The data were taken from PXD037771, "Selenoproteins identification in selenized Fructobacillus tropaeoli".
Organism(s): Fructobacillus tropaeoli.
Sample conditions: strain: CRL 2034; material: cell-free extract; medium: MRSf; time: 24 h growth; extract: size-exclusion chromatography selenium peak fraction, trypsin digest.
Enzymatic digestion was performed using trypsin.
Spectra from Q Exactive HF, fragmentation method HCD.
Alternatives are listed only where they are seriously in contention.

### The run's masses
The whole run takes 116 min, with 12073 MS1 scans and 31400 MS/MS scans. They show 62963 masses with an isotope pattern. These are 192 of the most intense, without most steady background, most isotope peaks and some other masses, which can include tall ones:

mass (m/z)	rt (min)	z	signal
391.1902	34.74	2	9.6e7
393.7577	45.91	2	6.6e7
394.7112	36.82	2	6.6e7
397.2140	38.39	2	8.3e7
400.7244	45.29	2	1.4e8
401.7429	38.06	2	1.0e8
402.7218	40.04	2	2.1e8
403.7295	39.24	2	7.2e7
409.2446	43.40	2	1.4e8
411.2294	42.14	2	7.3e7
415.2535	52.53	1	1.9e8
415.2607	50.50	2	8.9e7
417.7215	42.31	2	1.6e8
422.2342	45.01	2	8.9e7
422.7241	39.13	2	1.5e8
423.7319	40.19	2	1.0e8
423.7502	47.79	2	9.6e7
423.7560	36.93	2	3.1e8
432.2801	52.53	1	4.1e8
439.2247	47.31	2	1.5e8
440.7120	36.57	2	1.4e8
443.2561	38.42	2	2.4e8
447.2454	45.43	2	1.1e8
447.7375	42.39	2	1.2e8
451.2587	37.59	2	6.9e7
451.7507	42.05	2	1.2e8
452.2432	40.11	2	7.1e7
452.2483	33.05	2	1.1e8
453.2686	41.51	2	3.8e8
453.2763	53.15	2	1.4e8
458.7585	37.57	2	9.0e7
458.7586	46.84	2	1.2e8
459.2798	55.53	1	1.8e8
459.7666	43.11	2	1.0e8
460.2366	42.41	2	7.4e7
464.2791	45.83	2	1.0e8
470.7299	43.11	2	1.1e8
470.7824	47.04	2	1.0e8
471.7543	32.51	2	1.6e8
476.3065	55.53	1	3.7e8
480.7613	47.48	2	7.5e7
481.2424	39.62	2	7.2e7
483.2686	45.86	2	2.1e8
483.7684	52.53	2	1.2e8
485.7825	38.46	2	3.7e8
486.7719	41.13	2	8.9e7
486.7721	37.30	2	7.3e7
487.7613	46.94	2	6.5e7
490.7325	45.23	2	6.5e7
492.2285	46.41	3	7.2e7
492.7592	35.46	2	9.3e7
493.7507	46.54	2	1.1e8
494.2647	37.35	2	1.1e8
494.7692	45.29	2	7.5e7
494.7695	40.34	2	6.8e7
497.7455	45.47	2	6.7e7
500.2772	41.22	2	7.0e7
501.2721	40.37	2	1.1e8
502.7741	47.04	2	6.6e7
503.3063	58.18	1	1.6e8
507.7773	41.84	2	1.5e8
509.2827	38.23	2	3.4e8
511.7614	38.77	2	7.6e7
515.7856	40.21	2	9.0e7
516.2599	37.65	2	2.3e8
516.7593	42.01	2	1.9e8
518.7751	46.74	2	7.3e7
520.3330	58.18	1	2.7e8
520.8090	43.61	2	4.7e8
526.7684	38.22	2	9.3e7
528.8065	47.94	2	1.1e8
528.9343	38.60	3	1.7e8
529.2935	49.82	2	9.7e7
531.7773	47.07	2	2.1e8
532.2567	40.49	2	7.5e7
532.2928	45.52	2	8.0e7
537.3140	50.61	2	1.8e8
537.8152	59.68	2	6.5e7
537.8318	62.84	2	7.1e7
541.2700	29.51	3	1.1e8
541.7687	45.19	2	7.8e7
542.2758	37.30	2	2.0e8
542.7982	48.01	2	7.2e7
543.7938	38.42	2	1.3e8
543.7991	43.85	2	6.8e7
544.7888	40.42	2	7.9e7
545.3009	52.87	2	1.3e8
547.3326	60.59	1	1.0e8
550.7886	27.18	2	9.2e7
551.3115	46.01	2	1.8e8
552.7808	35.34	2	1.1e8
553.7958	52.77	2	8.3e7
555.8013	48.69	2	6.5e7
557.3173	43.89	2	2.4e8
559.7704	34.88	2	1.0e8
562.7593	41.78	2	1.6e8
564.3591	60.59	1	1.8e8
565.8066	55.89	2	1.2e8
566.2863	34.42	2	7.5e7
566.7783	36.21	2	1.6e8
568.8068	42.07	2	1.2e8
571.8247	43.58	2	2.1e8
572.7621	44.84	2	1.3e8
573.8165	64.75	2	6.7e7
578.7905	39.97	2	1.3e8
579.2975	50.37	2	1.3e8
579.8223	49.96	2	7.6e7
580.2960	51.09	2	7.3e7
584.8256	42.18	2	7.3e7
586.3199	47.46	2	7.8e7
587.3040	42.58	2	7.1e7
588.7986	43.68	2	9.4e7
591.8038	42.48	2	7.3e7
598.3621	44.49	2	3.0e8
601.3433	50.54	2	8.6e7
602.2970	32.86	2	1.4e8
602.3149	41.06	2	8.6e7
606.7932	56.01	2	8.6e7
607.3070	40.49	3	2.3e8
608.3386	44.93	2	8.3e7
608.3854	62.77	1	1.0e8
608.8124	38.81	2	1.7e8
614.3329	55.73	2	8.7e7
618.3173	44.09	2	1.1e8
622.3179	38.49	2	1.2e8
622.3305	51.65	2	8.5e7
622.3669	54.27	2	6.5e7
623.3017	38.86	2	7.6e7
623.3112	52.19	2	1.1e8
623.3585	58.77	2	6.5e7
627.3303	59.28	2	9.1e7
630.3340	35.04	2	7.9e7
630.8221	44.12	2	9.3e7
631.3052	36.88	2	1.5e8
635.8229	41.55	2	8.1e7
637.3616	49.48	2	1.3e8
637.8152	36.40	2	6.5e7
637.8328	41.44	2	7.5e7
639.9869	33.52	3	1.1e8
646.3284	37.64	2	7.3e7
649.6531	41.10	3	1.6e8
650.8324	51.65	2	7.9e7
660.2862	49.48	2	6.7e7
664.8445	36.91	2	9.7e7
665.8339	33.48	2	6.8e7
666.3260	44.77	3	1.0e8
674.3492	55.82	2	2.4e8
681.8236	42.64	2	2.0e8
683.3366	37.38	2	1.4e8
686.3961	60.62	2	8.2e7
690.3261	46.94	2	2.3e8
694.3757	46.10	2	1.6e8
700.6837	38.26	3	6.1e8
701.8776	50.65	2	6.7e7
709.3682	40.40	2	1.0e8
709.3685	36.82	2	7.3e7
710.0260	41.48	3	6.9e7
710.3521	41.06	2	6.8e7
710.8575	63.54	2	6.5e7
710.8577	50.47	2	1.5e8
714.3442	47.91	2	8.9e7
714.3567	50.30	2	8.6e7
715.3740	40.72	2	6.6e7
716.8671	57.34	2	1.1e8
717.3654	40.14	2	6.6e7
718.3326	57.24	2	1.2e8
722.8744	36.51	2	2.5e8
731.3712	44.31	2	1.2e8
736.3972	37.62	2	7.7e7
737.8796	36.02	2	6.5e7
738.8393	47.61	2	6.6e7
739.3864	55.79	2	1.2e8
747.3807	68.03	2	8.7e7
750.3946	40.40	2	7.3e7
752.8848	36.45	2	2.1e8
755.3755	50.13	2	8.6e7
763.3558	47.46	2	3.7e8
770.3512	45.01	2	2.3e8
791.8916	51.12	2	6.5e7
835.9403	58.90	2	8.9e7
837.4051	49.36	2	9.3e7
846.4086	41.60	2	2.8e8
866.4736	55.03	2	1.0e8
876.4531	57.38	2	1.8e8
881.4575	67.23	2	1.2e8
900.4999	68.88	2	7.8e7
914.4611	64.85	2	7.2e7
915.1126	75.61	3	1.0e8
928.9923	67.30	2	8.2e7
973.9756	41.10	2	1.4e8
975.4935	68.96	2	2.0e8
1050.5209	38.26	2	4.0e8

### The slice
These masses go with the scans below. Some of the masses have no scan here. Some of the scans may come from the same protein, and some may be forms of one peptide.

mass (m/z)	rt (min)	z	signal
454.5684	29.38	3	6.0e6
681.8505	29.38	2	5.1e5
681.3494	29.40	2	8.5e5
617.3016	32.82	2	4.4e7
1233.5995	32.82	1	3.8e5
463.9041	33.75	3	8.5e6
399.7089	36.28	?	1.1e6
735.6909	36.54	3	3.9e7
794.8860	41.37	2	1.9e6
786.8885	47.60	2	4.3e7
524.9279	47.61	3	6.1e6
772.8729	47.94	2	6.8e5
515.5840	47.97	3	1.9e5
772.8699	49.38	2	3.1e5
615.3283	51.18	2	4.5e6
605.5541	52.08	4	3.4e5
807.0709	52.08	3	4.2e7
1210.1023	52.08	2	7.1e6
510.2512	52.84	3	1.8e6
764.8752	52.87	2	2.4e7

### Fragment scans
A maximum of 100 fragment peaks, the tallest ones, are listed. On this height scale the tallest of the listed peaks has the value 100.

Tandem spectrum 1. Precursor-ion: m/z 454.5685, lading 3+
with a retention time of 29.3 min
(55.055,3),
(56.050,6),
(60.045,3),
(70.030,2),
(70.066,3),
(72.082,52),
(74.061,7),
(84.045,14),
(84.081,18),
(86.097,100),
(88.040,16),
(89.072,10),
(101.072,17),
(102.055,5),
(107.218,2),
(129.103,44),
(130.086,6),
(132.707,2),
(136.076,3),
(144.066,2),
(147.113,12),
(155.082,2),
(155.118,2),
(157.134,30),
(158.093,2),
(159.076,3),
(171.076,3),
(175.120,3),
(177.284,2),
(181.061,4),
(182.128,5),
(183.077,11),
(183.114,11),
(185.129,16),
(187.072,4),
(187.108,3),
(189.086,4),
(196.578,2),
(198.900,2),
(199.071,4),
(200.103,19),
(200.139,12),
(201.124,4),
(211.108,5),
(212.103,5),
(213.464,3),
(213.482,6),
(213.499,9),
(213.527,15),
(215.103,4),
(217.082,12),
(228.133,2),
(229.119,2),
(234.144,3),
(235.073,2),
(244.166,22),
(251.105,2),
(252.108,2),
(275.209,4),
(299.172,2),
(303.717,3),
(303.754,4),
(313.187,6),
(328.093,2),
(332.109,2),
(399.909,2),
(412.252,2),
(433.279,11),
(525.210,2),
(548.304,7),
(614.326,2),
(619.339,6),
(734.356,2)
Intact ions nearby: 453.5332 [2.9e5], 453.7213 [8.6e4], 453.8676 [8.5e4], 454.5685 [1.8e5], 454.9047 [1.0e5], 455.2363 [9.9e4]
Plausible peptides:
* LAQVDTDADSAKK [secure]
Fragment matches: imm. S 60.045, imm. V 72.082, y(1)^2 74.061, imm. Q-NH3 84.045, imm. K-NH3 84.081, imm. L/I 86.097, imm. D 88.040, imm. Q 101.072, y(1)-H2O 129.103, y(1)-NH3 130.086, y(1) 147.113, a(2) 157.134, int(SA) 159.076, b(2) 185.129, int(DA) 187.072, int(VD-CO) 187.108, int(DT-CO) 189.086, int(DT-H2O) 199.071, int(AQ) 200.103, int(AK) 200.139, int(VD) 215.103, int(DT) 217.082, int(QV) 228.133, y(2) 275.209, int(AQV) 299.172, b(3) 313.187, int(DTD) 332.109, b(4) 412.252, y(4) 433.279, y(5) 548.304, y(6) 619.339, y(7) 734.356

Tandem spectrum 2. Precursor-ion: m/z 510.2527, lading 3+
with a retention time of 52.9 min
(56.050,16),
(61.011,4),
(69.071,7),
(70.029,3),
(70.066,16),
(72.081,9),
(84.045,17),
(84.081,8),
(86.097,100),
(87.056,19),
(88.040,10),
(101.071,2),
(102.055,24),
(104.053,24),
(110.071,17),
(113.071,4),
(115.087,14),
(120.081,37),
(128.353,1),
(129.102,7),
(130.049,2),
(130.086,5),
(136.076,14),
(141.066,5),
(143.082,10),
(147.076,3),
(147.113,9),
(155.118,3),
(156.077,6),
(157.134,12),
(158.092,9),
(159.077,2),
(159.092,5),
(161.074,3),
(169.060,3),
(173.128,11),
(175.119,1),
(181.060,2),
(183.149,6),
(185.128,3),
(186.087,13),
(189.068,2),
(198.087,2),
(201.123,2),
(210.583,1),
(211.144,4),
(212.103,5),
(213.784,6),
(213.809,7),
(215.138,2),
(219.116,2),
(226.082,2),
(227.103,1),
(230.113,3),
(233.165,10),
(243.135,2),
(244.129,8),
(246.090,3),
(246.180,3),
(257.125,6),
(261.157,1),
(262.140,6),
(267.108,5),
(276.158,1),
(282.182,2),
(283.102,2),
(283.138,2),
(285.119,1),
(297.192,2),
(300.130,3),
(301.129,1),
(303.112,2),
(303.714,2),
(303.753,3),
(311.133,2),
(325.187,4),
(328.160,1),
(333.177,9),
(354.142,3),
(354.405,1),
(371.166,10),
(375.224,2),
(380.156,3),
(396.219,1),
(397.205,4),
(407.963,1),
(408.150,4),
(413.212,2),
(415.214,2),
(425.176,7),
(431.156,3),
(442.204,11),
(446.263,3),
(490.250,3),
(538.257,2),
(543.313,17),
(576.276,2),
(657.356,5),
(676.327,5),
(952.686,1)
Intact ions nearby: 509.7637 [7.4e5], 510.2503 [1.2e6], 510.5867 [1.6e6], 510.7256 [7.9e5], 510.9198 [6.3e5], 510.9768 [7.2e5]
Plausible peptides:
* NANAAIEGMNPLADK [secure]
Fragment matches: imm. P 70.066, imm. E-H2O 84.045, imm. K-NH3 84.081, imm. L/I 86.097, a(1) 87.056, imm. D 88.040, imm. E 102.055, imm. M 104.053, int(AA-CO) 115.087, y(1)-H2O 129.102, y(1)-NH3 130.086, int(AA) 143.082, y(1) 147.113, int(AI-CO) 157.134, a(2) 158.092, int(GM-CO) 161.074, b(2)-NH3 169.060, int(PL-CO) 183.149, int(AI) 185.128, b(2) 186.087, int(GM) 189.068, int(PL) 211.144, int(NP) 212.103, int(IE-CO) 215.138, int(IE) 243.135, y(2)-H2O 244.129, int(MN) 246.090, int(ANA) 257.125, y(2) 262.140, int(PLA) 282.182, b(3)-NH3 283.102, b(3) 300.130, int(GMN) 303.112, int(NPL) 325.187, int(ANAA) 328.160, y(3) 333.177, b(4)-NH3 354.142, b(4) 371.166, int(PLAD) 397.205, b(5)-NH3 425.176, b(5) 442.204, y(4) 446.263, b(6)-NH3 538.257, y(5) 543.313, y(6) 657.356

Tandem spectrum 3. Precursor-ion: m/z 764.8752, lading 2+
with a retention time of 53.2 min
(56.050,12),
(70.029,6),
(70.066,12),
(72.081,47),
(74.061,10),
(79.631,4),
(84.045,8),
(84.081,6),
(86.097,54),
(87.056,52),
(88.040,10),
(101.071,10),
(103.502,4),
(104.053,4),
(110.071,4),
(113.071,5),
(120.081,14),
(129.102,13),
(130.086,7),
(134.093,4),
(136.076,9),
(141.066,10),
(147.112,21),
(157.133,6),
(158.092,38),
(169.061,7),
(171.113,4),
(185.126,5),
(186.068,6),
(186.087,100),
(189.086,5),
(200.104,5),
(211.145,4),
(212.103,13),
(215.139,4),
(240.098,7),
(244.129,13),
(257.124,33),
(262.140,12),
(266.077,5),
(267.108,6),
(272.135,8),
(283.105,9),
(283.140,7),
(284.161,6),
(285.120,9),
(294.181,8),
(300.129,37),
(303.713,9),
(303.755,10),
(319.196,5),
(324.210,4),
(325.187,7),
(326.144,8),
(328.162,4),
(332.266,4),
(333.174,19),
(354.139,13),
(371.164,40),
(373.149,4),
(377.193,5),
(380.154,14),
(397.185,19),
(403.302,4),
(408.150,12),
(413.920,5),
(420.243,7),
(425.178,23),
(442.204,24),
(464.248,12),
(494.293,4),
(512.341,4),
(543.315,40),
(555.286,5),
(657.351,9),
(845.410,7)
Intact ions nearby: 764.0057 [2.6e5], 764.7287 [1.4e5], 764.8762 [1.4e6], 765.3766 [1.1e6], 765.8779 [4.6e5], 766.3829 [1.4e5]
The same neutral mass as scan 2, at another charge and at about the same time. Shared peaks include scan 2's b(3), b(4), b(5), y(1), y(2), y(3), y(5) and y(6).
Plausible peptides:
* NANAAIEGMNPLADK [secure]
Fragment matches: imm. P 70.066, imm. E-H2O 84.045, imm. K-NH3 84.081, imm. L/I 86.097, a(1) 87.056, imm. D 88.040, imm. M 104.053, y(1)-H2O 129.102, y(1)-NH3 130.086, y(1) 147.112, int(AI-CO) 157.133, a(2) 158.092, b(2)-NH3 169.061, int(AI) 185.126, b(2) 186.087, int(PL) 211.145, int(NP) 212.103, y(2)-H2O 244.129, int(ANA) 257.124, y(2) 262.140, a(3) 272.135, b(3)-NH3 283.105, b(3) 300.129, int(NPL) 325.187, int(ANAA) 328.162, y(3) 333.174, b(4)-NH3 354.139, b(4) 371.164, b(5)-NH3 425.178, b(5) 442.204, y(5) 543.315, b(6) 555.286, y(6) 657.351, y(8) 845.410

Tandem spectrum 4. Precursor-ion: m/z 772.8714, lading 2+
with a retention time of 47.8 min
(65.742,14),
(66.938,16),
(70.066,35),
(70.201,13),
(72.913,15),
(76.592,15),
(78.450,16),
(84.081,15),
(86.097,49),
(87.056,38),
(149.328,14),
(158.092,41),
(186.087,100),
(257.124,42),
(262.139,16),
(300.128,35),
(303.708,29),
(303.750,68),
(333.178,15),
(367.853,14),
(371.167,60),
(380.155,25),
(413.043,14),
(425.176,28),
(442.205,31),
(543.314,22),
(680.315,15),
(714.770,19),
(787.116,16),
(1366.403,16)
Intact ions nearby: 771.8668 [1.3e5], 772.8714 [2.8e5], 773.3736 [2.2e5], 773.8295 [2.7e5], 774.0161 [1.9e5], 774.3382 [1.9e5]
Compared with scan 2, the neutral mass is about 15.99 Da heavier. Shared peaks include scan 2's b(2), b(3), b(4), b(5), y(2), y(3) and y(5).
Plausible peptides:
* NANAAIEGM(+15.99)NPLADK [secure]
Fragment matches: imm. P 70.066, imm. K-NH3 84.081, imm. L/I 86.097, a(1) 87.056, a(2) 158.092, b(2) 186.087, int(ANA) 257.124, y(2) 262.139, b(3) 300.128, y(3) 333.178, b(4) 371.167, b(5)-NH3 425.176, b(5) 442.205, y(5) 543.314

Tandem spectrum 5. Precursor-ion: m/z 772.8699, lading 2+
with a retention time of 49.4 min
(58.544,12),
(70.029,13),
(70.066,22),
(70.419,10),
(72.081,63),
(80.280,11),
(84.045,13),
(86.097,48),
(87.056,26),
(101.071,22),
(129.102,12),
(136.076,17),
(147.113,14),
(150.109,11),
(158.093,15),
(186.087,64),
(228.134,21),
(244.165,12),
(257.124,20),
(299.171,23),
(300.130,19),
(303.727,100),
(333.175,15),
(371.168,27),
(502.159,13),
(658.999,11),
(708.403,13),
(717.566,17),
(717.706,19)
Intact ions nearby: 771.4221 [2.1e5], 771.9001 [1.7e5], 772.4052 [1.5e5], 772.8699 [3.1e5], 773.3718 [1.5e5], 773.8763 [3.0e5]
Same precursor as scan 4, but 2 min later. Recurring here: scan 4's b(2), b(3), b(4) and y(3).
Plausible peptides:
* NANAAIEGM(+15.99)NPLADK [probable]
Fragment matches: imm. P 70.066, imm. E-H2O 84.045, imm. L/I 86.097, a(1) 87.056, y(1)-H2O 129.102, y(1) 147.113, a(2) 158.093, b(2) 186.087, int(ANA) 257.124, b(3) 300.130, y(3) 333.175, b(4) 371.168

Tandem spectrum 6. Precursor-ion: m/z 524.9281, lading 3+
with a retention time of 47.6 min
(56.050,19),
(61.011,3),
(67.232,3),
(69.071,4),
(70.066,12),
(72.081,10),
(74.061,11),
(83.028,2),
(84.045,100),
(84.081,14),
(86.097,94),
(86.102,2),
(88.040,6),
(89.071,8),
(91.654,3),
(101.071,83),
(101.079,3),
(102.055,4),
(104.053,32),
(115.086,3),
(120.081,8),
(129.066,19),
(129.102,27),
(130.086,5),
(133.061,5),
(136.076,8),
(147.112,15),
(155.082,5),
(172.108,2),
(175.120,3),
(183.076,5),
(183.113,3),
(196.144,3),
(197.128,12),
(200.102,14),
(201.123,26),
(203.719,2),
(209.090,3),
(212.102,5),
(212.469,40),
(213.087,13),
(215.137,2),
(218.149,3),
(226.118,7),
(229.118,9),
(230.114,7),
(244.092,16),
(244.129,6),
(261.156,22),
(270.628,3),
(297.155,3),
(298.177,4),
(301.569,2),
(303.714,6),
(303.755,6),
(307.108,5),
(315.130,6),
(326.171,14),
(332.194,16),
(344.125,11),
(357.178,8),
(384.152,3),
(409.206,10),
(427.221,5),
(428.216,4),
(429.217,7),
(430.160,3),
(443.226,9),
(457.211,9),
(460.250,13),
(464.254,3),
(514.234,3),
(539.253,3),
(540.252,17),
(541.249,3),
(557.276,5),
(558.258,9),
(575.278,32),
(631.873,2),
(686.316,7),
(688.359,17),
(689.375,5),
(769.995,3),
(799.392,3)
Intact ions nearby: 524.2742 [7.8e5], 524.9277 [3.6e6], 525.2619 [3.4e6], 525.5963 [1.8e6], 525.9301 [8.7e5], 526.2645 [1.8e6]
Plausible peptides:
* MPDLTQAQIDQANK [secure]
Fragment matches: imm. P 70.066, y(1)^2 74.061, imm. Q-NH3 84.045, imm. K-NH3 84.081, imm. L/I 86.097, imm. D 88.040, imm. Q 101.071, imm. M 104.053, y(1)-H2O 129.102, y(1)-NH3 130.086, y(1) 147.112, y(2)-NH3 244.129, y(2) 261.156, int(DQA) 315.130, int(PDL) 326.171, y(3) 332.194, b(3) 344.125, int(QID) 357.178, int(PDLT) 427.221, int(AQID) 428.216, a(4) 429.217, y(4)-NH3 443.226, b(4) 457.211, y(4) 460.250, b(5)-H2O 540.252, b(5) 558.258, y(5) 575.278, b(6) 686.316, y(6) 688.359, y(7)-NH3 799.392

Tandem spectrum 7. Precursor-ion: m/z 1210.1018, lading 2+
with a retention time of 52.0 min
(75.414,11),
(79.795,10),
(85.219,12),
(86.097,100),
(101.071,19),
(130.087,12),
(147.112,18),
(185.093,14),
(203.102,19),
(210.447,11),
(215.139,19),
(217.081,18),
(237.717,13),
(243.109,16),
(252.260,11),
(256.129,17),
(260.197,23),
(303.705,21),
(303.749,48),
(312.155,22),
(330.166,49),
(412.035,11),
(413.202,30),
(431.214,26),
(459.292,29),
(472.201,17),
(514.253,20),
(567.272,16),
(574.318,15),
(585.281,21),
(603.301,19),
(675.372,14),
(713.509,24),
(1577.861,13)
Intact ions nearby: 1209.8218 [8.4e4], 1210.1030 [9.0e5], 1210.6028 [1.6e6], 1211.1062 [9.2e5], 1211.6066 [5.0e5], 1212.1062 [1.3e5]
Plausible peptides:
* TDITTAQNAGTATIAQDATDAQLK [probable]
Fragment matches: imm. L/I 86.097, imm. Q 101.071, y(1)-NH3 130.087, y(1) 147.112, int(TT-H2O) 185.093, int(TT) 203.102, int(IT) 215.139, b(2) 217.081, int(QN) 243.109, y(2) 260.197, b(3)-H2O 312.155, b(3) 330.166, b(4)-H2O 413.202, b(4) 431.214, y(4) 459.292, b(5)-H2O 514.253, y(5) 574.318, b(6)-H2O 585.281, b(6) 603.301, y(6) 675.372

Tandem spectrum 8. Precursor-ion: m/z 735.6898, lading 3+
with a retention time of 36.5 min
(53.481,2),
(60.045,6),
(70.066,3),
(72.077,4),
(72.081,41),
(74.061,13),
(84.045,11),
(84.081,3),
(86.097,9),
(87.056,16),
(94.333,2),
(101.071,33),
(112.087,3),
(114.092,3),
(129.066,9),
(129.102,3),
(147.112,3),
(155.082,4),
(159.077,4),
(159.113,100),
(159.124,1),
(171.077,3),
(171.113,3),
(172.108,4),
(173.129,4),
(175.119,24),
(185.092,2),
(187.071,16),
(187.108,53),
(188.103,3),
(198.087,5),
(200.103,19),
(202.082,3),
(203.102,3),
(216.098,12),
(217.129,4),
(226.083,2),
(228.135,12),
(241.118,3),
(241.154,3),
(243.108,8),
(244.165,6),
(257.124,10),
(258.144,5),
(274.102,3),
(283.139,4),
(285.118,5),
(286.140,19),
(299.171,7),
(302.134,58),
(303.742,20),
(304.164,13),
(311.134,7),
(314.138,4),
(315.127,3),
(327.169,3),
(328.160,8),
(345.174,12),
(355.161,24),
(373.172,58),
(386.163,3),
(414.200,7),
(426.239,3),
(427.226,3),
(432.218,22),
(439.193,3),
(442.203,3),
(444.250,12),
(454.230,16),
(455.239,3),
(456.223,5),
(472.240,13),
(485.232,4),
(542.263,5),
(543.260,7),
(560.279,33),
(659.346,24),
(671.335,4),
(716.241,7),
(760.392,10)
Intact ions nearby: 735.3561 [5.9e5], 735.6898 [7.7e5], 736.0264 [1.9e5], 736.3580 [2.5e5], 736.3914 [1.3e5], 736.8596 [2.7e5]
Plausible peptides:
* SVDAVQAGAQTDSNTTVQQER [probable]
Fragment matches: a(1) 60.045, imm. V 72.081, imm. T 74.061, imm. E-H2O 84.045, imm. N 87.056, imm. Q 101.071, imm. R-NH3 112.087, int(AG) 129.066, int(DA-CO) 159.077, a(2) 159.113, int(AV) 171.113, int(QA-CO) 172.108, y(1) 175.119, int(TT-H2O) 185.092, int(DA) 187.071, b(2) 187.108, int(NT-CO) 188.103, int(NT-H2O) 198.087, int(QA) 200.103, int(SN) 202.082, int(TT) 203.102, int(NT) 216.098, int(VQ) 228.135, int(QQ) 257.124, int(VDA) 286.140, int(AVQ) 299.171, b(3) 302.134, y(2) 304.164, int(QAGA) 328.160, a(4) 345.174, b(4)-H2O 355.161, b(4) 373.172, int(DAVQ) 414.200, y(3) 432.218, b(5)-H2O 454.230, b(5) 472.240, int(VQQE) 485.232, y(4)-H2O 542.263, y(4) 560.279, y(5) 659.346, b(7) 671.335, y(6) 760.392

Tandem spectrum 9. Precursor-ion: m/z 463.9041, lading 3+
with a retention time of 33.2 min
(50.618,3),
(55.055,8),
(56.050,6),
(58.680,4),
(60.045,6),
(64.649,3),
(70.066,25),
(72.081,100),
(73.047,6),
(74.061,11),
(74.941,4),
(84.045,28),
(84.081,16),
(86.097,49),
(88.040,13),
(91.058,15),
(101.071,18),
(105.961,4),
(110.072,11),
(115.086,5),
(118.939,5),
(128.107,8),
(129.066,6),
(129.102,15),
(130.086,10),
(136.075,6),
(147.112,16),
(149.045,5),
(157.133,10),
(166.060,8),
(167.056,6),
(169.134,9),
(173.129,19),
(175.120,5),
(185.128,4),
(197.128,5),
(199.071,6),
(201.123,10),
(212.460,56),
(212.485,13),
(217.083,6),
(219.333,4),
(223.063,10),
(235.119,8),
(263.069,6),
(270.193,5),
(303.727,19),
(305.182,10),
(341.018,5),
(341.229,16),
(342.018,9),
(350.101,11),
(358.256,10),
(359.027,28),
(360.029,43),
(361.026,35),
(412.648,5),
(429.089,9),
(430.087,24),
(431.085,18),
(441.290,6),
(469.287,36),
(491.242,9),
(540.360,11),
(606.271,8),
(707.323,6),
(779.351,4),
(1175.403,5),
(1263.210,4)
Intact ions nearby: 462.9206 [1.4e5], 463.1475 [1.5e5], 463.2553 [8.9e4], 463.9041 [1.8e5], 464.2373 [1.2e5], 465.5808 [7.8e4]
Plausible peptides:
* RLAQVDTDADSAK [secure]
Fragment matches: imm. S 60.045, imm. V 72.081, y(1)^2 74.061, imm. Q-NH3 84.045, imm. K-NH3 84.081, imm. L/I 86.097, imm. D 88.040, imm. Q 101.071, y(1)-H2O 129.102, y(1)-NH3 130.086, y(1) 147.112, y(2)-NH3 201.123, b(2) 270.193, y(3) 305.182, b(3) 341.229, a(4) 441.290, b(4) 469.287, y(5) 491.242, y(6) 606.271, y(7) 707.323

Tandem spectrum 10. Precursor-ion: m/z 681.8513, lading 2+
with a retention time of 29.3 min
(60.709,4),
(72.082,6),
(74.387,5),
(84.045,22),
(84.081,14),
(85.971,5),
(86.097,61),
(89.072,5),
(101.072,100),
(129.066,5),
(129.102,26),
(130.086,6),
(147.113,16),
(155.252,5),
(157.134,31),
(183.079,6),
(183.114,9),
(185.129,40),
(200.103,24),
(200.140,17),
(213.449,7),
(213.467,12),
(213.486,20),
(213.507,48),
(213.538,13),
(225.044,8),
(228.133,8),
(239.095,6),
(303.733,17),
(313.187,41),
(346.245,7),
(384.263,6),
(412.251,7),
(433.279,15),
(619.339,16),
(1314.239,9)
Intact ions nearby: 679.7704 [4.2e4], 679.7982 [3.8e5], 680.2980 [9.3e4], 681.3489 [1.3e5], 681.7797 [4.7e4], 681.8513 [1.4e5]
Plausible peptides:
* LAQVDTDADSAKK isolated at M+1 [secure]
Fragment matches: imm. V 72.082, imm. Q-NH3 84.045, imm. K-NH3 84.081, imm. L/I 86.097, imm. Q 101.072, y(1)-H2O 129.102, y(1)-NH3 130.086, y(1) 147.113, a(2) 157.134, b(2) 185.129, b(3) 313.187, y(3) 346.245, y(4) 433.279, y(6) 619.339

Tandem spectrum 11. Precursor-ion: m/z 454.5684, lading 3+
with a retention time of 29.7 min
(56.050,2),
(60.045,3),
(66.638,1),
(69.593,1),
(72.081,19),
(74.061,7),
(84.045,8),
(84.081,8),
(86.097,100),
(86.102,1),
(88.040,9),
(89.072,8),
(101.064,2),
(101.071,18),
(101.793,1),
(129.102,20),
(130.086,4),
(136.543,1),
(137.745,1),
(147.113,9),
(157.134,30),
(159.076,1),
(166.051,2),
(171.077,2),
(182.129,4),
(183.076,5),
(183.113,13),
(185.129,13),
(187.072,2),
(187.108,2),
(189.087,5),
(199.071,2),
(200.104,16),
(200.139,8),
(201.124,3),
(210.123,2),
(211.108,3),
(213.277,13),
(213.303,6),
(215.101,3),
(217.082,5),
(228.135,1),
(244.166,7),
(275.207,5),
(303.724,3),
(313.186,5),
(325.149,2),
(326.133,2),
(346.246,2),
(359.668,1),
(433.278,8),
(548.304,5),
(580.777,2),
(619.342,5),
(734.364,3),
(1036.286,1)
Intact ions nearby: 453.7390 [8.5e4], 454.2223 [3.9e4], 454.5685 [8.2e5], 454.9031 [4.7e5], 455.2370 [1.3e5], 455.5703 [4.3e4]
The same precursor as scan 1 and at about the same time. The peaks in common include that scan's b(3), y(1), y(1)^2, y(2), y(4), y(5), y(6) and y(7).
Plausible peptides:
* LAQVDTDADSAKK [secure]
Fragment matches: imm. S 60.045, imm. V 72.081, y(1)^2 74.061, imm. Q-NH3 84.045, imm. K-NH3 84.081, imm. L/I 86.097, imm. D 88.040, imm. Q 101.071, y(1)-H2O 129.102, y(1)-NH3 130.086, y(1) 147.113, a(2) 157.134, int(SA) 159.076, b(2) 185.129, int(DA) 187.072, int(VD-CO) 187.108, int(DT-CO) 189.087, int(DT-H2O) 199.071, int(AQ) 200.104, int(AK) 200.139, int(VD) 215.101, int(DT) 217.082, int(QV) 228.135, y(2) 275.207, b(3) 313.186, y(3) 346.246, y(4) 433.278, y(5) 548.304, y(11)-NH3^2 580.777, y(6) 619.342, y(7) 734.364

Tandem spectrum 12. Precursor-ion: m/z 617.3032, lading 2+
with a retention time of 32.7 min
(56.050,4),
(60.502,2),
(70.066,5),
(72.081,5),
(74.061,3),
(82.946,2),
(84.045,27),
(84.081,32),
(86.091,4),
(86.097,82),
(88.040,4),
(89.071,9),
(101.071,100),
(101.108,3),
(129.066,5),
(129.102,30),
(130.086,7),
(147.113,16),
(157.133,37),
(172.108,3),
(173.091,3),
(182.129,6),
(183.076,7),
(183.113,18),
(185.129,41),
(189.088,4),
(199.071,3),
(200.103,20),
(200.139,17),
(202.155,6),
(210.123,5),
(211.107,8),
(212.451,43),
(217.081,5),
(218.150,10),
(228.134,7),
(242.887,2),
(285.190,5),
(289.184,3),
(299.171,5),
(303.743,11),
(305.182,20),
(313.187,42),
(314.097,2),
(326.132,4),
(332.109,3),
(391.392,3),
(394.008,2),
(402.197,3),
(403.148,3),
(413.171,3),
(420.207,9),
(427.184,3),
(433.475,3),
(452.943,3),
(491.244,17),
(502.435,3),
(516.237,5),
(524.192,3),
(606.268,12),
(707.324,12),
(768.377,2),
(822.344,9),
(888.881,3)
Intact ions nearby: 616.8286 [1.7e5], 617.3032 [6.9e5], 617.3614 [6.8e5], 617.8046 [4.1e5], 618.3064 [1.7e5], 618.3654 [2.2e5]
Relative to scan 11, this peptide measures about 128.09 Da lighter. The peaks in common include that scan's b(2), b(3) and y(1). Moved by the same mass: that scan's y(3) to 218.150 (y(2) here), y(4) to 305.182 (y(3) here), y(5) to 420.207 (y(4) here), y(6) to 491.244 (y(5) here), y(7) to 606.268 (y(6) here).
Plausible peptides:
* LAQVDTDADSAK [secure]
Fragment matches: imm. V 72.081, imm. T 74.061, imm. Q-NH3 84.045, imm. K-NH3 84.081, imm. L/I 86.097, imm. D 88.040, imm. Q 101.071, imm. K 101.108, y(1)-H2O 129.102, y(1)-NH3 130.086, y(1) 147.113, a(2) 157.133, int(AQ-CO) 172.108, b(2) 185.129, int(DT-CO) 189.088, int(DT-H2O) 199.071, int(AQ) 200.103, y(2)-H2O 200.139, int(DT) 217.081, y(2) 218.150, int(QV) 228.134, a(3) 285.190, int(AQV) 299.171, y(3) 305.182, b(3) 313.187, int(DTD-H2O) 314.097, int(DTD) 332.109, y(4)-H2O 402.197, int(DTDA) 403.148, y(4) 420.207, y(5) 491.244, y(10)-H2O^2 516.237, y(6) 606.268, y(7) 707.324, y(8) 822.344

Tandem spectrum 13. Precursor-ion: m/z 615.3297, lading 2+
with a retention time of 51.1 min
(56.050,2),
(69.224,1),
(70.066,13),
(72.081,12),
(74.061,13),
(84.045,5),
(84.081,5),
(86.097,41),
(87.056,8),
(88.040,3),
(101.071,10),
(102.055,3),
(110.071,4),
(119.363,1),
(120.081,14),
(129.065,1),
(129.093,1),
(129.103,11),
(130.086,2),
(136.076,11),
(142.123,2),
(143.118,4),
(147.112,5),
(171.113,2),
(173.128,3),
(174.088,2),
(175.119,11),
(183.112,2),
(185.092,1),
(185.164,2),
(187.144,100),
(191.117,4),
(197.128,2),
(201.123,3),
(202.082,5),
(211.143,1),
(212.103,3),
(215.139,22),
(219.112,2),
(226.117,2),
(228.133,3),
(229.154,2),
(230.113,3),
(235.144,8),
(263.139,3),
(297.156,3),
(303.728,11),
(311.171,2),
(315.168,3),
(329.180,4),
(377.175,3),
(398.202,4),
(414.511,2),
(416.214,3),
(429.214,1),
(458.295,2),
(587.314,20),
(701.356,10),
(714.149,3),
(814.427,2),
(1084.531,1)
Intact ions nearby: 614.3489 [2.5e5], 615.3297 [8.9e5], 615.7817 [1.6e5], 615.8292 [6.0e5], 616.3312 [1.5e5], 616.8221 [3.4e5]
Plausible peptides:
* TINSLNPLSDR [secure]
Fragment matches: imm. P 70.066, a(1) 74.061, imm. L/I 86.097, imm. N 87.056, imm. D 88.040, int(SL-CO) 173.128, int(NS-CO) 174.088, y(1) 175.119, int(SL-H2O) 183.112, a(2) 187.144, b(2)-H2O 197.128, int(SL) 201.123, int(NS) 202.082, int(PL) 211.143, int(NP) 212.103, b(2) 215.139, int(IN) 228.133, int(INS-H2O) 297.156, b(3)-H2O 311.171, int(INS) 315.168, b(3) 329.180, y(3) 377.175, b(4)-H2O 398.202, b(4) 416.214, y(5) 587.314, y(6) 701.356

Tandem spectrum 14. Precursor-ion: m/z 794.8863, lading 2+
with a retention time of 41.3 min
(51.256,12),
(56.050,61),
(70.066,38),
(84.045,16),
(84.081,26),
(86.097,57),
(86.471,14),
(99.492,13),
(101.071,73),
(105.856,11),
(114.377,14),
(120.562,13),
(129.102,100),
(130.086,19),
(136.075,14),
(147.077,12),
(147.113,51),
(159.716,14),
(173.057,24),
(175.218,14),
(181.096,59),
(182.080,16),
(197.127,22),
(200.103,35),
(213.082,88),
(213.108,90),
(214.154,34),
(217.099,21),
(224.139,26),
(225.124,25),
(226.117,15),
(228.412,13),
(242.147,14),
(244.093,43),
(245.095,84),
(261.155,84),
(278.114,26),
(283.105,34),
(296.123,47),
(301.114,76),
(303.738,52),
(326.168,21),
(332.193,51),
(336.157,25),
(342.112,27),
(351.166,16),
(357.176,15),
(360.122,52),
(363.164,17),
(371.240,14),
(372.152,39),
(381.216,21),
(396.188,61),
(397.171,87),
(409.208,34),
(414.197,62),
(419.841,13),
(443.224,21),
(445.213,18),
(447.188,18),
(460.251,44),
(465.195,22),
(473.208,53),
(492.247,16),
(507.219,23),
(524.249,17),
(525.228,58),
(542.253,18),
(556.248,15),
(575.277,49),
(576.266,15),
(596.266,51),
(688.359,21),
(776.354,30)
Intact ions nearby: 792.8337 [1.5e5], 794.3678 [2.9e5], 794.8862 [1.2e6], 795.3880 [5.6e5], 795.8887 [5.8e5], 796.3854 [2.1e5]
Against scan 6, the neutral mass is about 16.00 Da heavier. The peaks in common include scan 6's y(1), y(2), y(3), y(4), y(5) and y(6). Moved by the same mass: that scan's b(3) to 360.122, b(4) to 473.208.
Plausible peptides:
* M(+15.99)PDLTQAQIDQANK [secure]
Fragment matches: imm. P 70.066, imm. Q-NH3 84.045, imm. K-NH3 84.081, imm. L/I 86.097, imm. Q 101.071, y(1)-H2O 129.102, y(1)-NH3 130.086, y(1) 147.113, b(2)-CH4SO 181.096, a(2) 217.099, b(2) 245.095, y(2) 261.155, b(3)-CH4SO 296.123, int(PDL) 326.168, y(3) 332.193, b(3)-H2O 342.112, int(QID) 357.176, b(3) 360.122, b(4)-CH4SO 409.208, y(4)-NH3 443.224, a(4) 445.213, y(4) 460.251, b(4) 473.208, b(5)-H2O 556.248, y(5) 575.277, y(6) 688.359

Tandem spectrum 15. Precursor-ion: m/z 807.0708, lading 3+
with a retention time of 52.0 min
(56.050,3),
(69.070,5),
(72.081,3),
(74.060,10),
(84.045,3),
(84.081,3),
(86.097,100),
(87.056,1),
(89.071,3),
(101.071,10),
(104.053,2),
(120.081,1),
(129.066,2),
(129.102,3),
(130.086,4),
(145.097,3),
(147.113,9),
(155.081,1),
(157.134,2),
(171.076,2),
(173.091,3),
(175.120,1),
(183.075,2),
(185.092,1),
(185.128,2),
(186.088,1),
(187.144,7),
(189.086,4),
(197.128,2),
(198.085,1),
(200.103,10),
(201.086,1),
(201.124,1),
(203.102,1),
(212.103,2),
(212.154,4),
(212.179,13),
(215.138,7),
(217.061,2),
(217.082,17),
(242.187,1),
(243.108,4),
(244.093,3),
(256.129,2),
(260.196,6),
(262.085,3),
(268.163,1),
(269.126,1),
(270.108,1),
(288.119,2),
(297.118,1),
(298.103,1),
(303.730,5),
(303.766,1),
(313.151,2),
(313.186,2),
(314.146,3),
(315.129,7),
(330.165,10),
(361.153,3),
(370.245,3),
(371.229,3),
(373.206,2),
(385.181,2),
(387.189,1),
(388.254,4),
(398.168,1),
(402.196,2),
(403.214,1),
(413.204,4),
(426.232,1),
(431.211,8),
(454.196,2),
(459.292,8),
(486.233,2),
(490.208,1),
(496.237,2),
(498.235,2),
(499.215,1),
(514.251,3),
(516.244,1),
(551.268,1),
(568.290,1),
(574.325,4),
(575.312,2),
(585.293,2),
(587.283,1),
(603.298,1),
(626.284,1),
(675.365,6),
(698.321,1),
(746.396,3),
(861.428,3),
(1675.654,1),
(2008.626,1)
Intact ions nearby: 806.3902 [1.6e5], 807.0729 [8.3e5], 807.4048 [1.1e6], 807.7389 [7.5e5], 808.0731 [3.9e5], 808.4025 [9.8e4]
Same neutral mass as scan 7, at another charge and at about the same time. The peaks in common include scan 7's b(3), b(4), b(6), y(1), y(2), y(4), y(5) and y(6).
Plausible peptides:
* TDITTAQNAGTATIAQDATDAQLK [secure]
Fragment matches: y(1)^2 74.060, imm. Q-NH3 84.045, imm. K-NH3 84.081, imm. L/I 86.097, imm. N 87.056, imm. Q 101.071, int(AG) 129.066, y(1)-H2O 129.102, y(1)-NH3 130.086, int(TA-CO) 145.097, y(1) 147.113, int(TA-H2O) 155.081, int(IA-CO) 157.134, int(TA) 173.091, int(TT-H2O) 185.092, int(IA) 185.128, int(NA) 186.088, int(IT-CO) 187.144, a(2) 189.086, int(IT-H2O) 197.128, int(AQ) 200.103, int(TT) 203.102, int(IT) 215.138, b(2) 217.082, y(2)-H2O 242.187, int(QN) 243.108, int(QD) 244.093, y(2) 260.196, int(DAT-H2O) 270.108, int(DAT) 288.119, int(IAQ) 313.186, int(AQN) 314.146, int(AQD) 315.129, b(3) 330.165, y(3)-H2O 370.245, y(3)-NH3 371.229, int(AQNA) 385.181, y(3) 388.254, int(TTAQ) 402.196, a(4) 403.214, b(4)-H2O 413.204, b(4) 431.211, y(4) 459.292, b(5)-H2O 514.251, y(5) 574.325, b(6)-H2O 585.293, b(6) 603.298, y(6) 675.365, y(7) 746.396, y(8) 861.428

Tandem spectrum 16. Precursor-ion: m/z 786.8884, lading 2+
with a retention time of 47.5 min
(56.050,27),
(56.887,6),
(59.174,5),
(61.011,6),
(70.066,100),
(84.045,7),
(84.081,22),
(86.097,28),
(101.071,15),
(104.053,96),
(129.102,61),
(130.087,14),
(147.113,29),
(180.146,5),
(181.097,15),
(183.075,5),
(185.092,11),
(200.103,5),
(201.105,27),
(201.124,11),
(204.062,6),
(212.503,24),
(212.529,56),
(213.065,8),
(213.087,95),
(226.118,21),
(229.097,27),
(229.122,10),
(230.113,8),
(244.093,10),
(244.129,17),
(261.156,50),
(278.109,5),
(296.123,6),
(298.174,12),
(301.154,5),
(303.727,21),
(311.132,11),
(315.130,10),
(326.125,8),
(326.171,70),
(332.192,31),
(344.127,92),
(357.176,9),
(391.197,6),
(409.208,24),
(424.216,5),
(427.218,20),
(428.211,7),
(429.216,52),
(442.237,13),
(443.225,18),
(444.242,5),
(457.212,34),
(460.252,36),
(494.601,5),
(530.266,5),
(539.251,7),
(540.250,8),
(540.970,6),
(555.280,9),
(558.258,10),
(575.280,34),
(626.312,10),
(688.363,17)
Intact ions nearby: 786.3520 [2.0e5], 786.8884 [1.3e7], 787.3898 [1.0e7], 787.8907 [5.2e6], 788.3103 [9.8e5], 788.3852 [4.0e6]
Same neutral mass as scan 6, at another charge and at about the same time. The peaks in common include that scan's b(4), b(5), y(1), y(2), y(3), y(4), y(5) and y(6).
Plausible peptides:
* MPDLTQAQIDQANK [secure]
Fragment matches: imm. P 70.066, imm. Q-NH3 84.045, imm. K-NH3 84.081, imm. L/I 86.097, imm. Q 101.071, imm. M 104.053, y(1)-H2O 129.102, y(1)-NH3 130.087, y(1) 147.113, int(PD-CO) 185.092, int(QA) 200.103, a(2) 201.105, int(PD) 213.087, b(2) 229.097, int(TQ) 230.113, int(DQ) 244.093, y(2)-NH3 244.129, y(2) 261.156, int(DQA) 315.130, int(PDL) 326.171, y(3) 332.192, b(3) 344.127, int(QID) 357.176, int(PDLT) 427.218, int(AQID) 428.211, a(4) 429.216, y(4)-H2O 442.237, y(4)-NH3 443.225, b(4) 457.212, y(4) 460.252, a(5) 530.266, b(5)-H2O 540.250, int(PDLTQ) 555.280, b(5) 558.258, y(5) 575.280, int(PDLTQA) 626.312, y(6) 688.363

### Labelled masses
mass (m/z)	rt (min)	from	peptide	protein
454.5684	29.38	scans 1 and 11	LAQVDTDADSAKK	Exopolysaccharide export protein/domain GumC/Wzc1 (GumC) (A0ABN9YNG7)
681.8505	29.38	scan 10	LAQVDTDADSAKK isolated at M+1	Exopolysaccharide export protein/domain GumC/Wzc1 (GumC) (A0ABN9YNG7)
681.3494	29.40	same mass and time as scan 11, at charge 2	LAQVDTDADSAKK	Exopolysaccharide export protein/domain GumC/Wzc1 (GumC) (A0ABN9YNG7)
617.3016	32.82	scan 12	LAQVDTDADSAK	Exopolysaccharide export protein/domain GumC/Wzc1 (GumC) (A0ABN9YNG7)
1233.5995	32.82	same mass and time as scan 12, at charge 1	LAQVDTDADSAK	Exopolysaccharide export protein/domain GumC/Wzc1 (GumC) (A0ABN9YNG7)
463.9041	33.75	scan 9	RLAQVDTDADSAK	Exopolysaccharide export protein/domain GumC/Wzc1 (GumC) (A0ABN9YNG7)
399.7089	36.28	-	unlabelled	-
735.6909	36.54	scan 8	SVDAVQAGAQTDSNTTVQQER	Exopolysaccharide export protein/domain GumC/Wzc1 (GumC) (A0ABN9YNG7)
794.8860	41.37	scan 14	M(+15.99)PDLTQAQIDQANK	Exopolysaccharide export protein/domain GumC/Wzc1 (GumC) (A0ABN9YNG7)
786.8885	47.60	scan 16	MPDLTQAQIDQANK	Exopolysaccharide export protein/domain GumC/Wzc1 (GumC) (A0ABN9YNG7)
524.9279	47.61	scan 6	MPDLTQAQIDQANK	Exopolysaccharide export protein/domain GumC/Wzc1 (GumC) (A0ABN9YNG7)
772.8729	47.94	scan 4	NANAAIEGM(+15.99)NPLADK	Exopolysaccharide export protein/domain GumC/Wzc1 (GumC) (A0ABN9YNG7)
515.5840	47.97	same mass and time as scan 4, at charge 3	NANAAIEGM(+15.99)NPLADK	Exopolysaccharide export protein/domain GumC/Wzc1 (GumC) (A0ABN9YNG7)
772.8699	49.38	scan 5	NANAAIEGM(+15.99)NPLADK	Exopolysaccharide export protein/domain GumC/Wzc1 (GumC) (A0ABN9YNG7)
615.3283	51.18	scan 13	TINSLNPLSDR	Exopolysaccharide export protein/domain GumC/Wzc1 (GumC) (A0ABN9YNG7)
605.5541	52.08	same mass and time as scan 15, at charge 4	TDITTAQNAGTATIAQDATDAQLK	Exopolysaccharide export protein/domain GumC/Wzc1 (GumC) (A0ABN9YNG7)
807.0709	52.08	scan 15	TDITTAQNAGTATIAQDATDAQLK	Exopolysaccharide export protein/domain GumC/Wzc1 (GumC) (A0ABN9YNG7)
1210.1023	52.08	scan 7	TDITTAQNAGTATIAQDATDAQLK	Exopolysaccharide export protein/domain GumC/Wzc1 (GumC) (A0ABN9YNG7)
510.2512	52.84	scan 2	NANAAIEGMNPLADK	Exopolysaccharide export protein/domain GumC/Wzc1 (GumC) (A0ABN9YNG7)
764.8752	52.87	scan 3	NANAAIEGMNPLADK	Exopolysaccharide export protein/domain GumC/Wzc1 (GumC) (A0ABN9YNG7)

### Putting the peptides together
- Scans 1, 2, 3, 4, 5, 6, 7, 8, 9, 10, 11, 12, 13, 14, 15 and 16: 8 peptides of Exopolysaccharide export protein/domain GumC/Wzc1 (GumC) (R53137_KAKDMLNK_00104, A0ABN9YNG7). These scans cover residues 2393-2403, 2406-2419, 2428-2451, 2475-2488, 2520-2540 and 2553-2567 of its 5165 residues.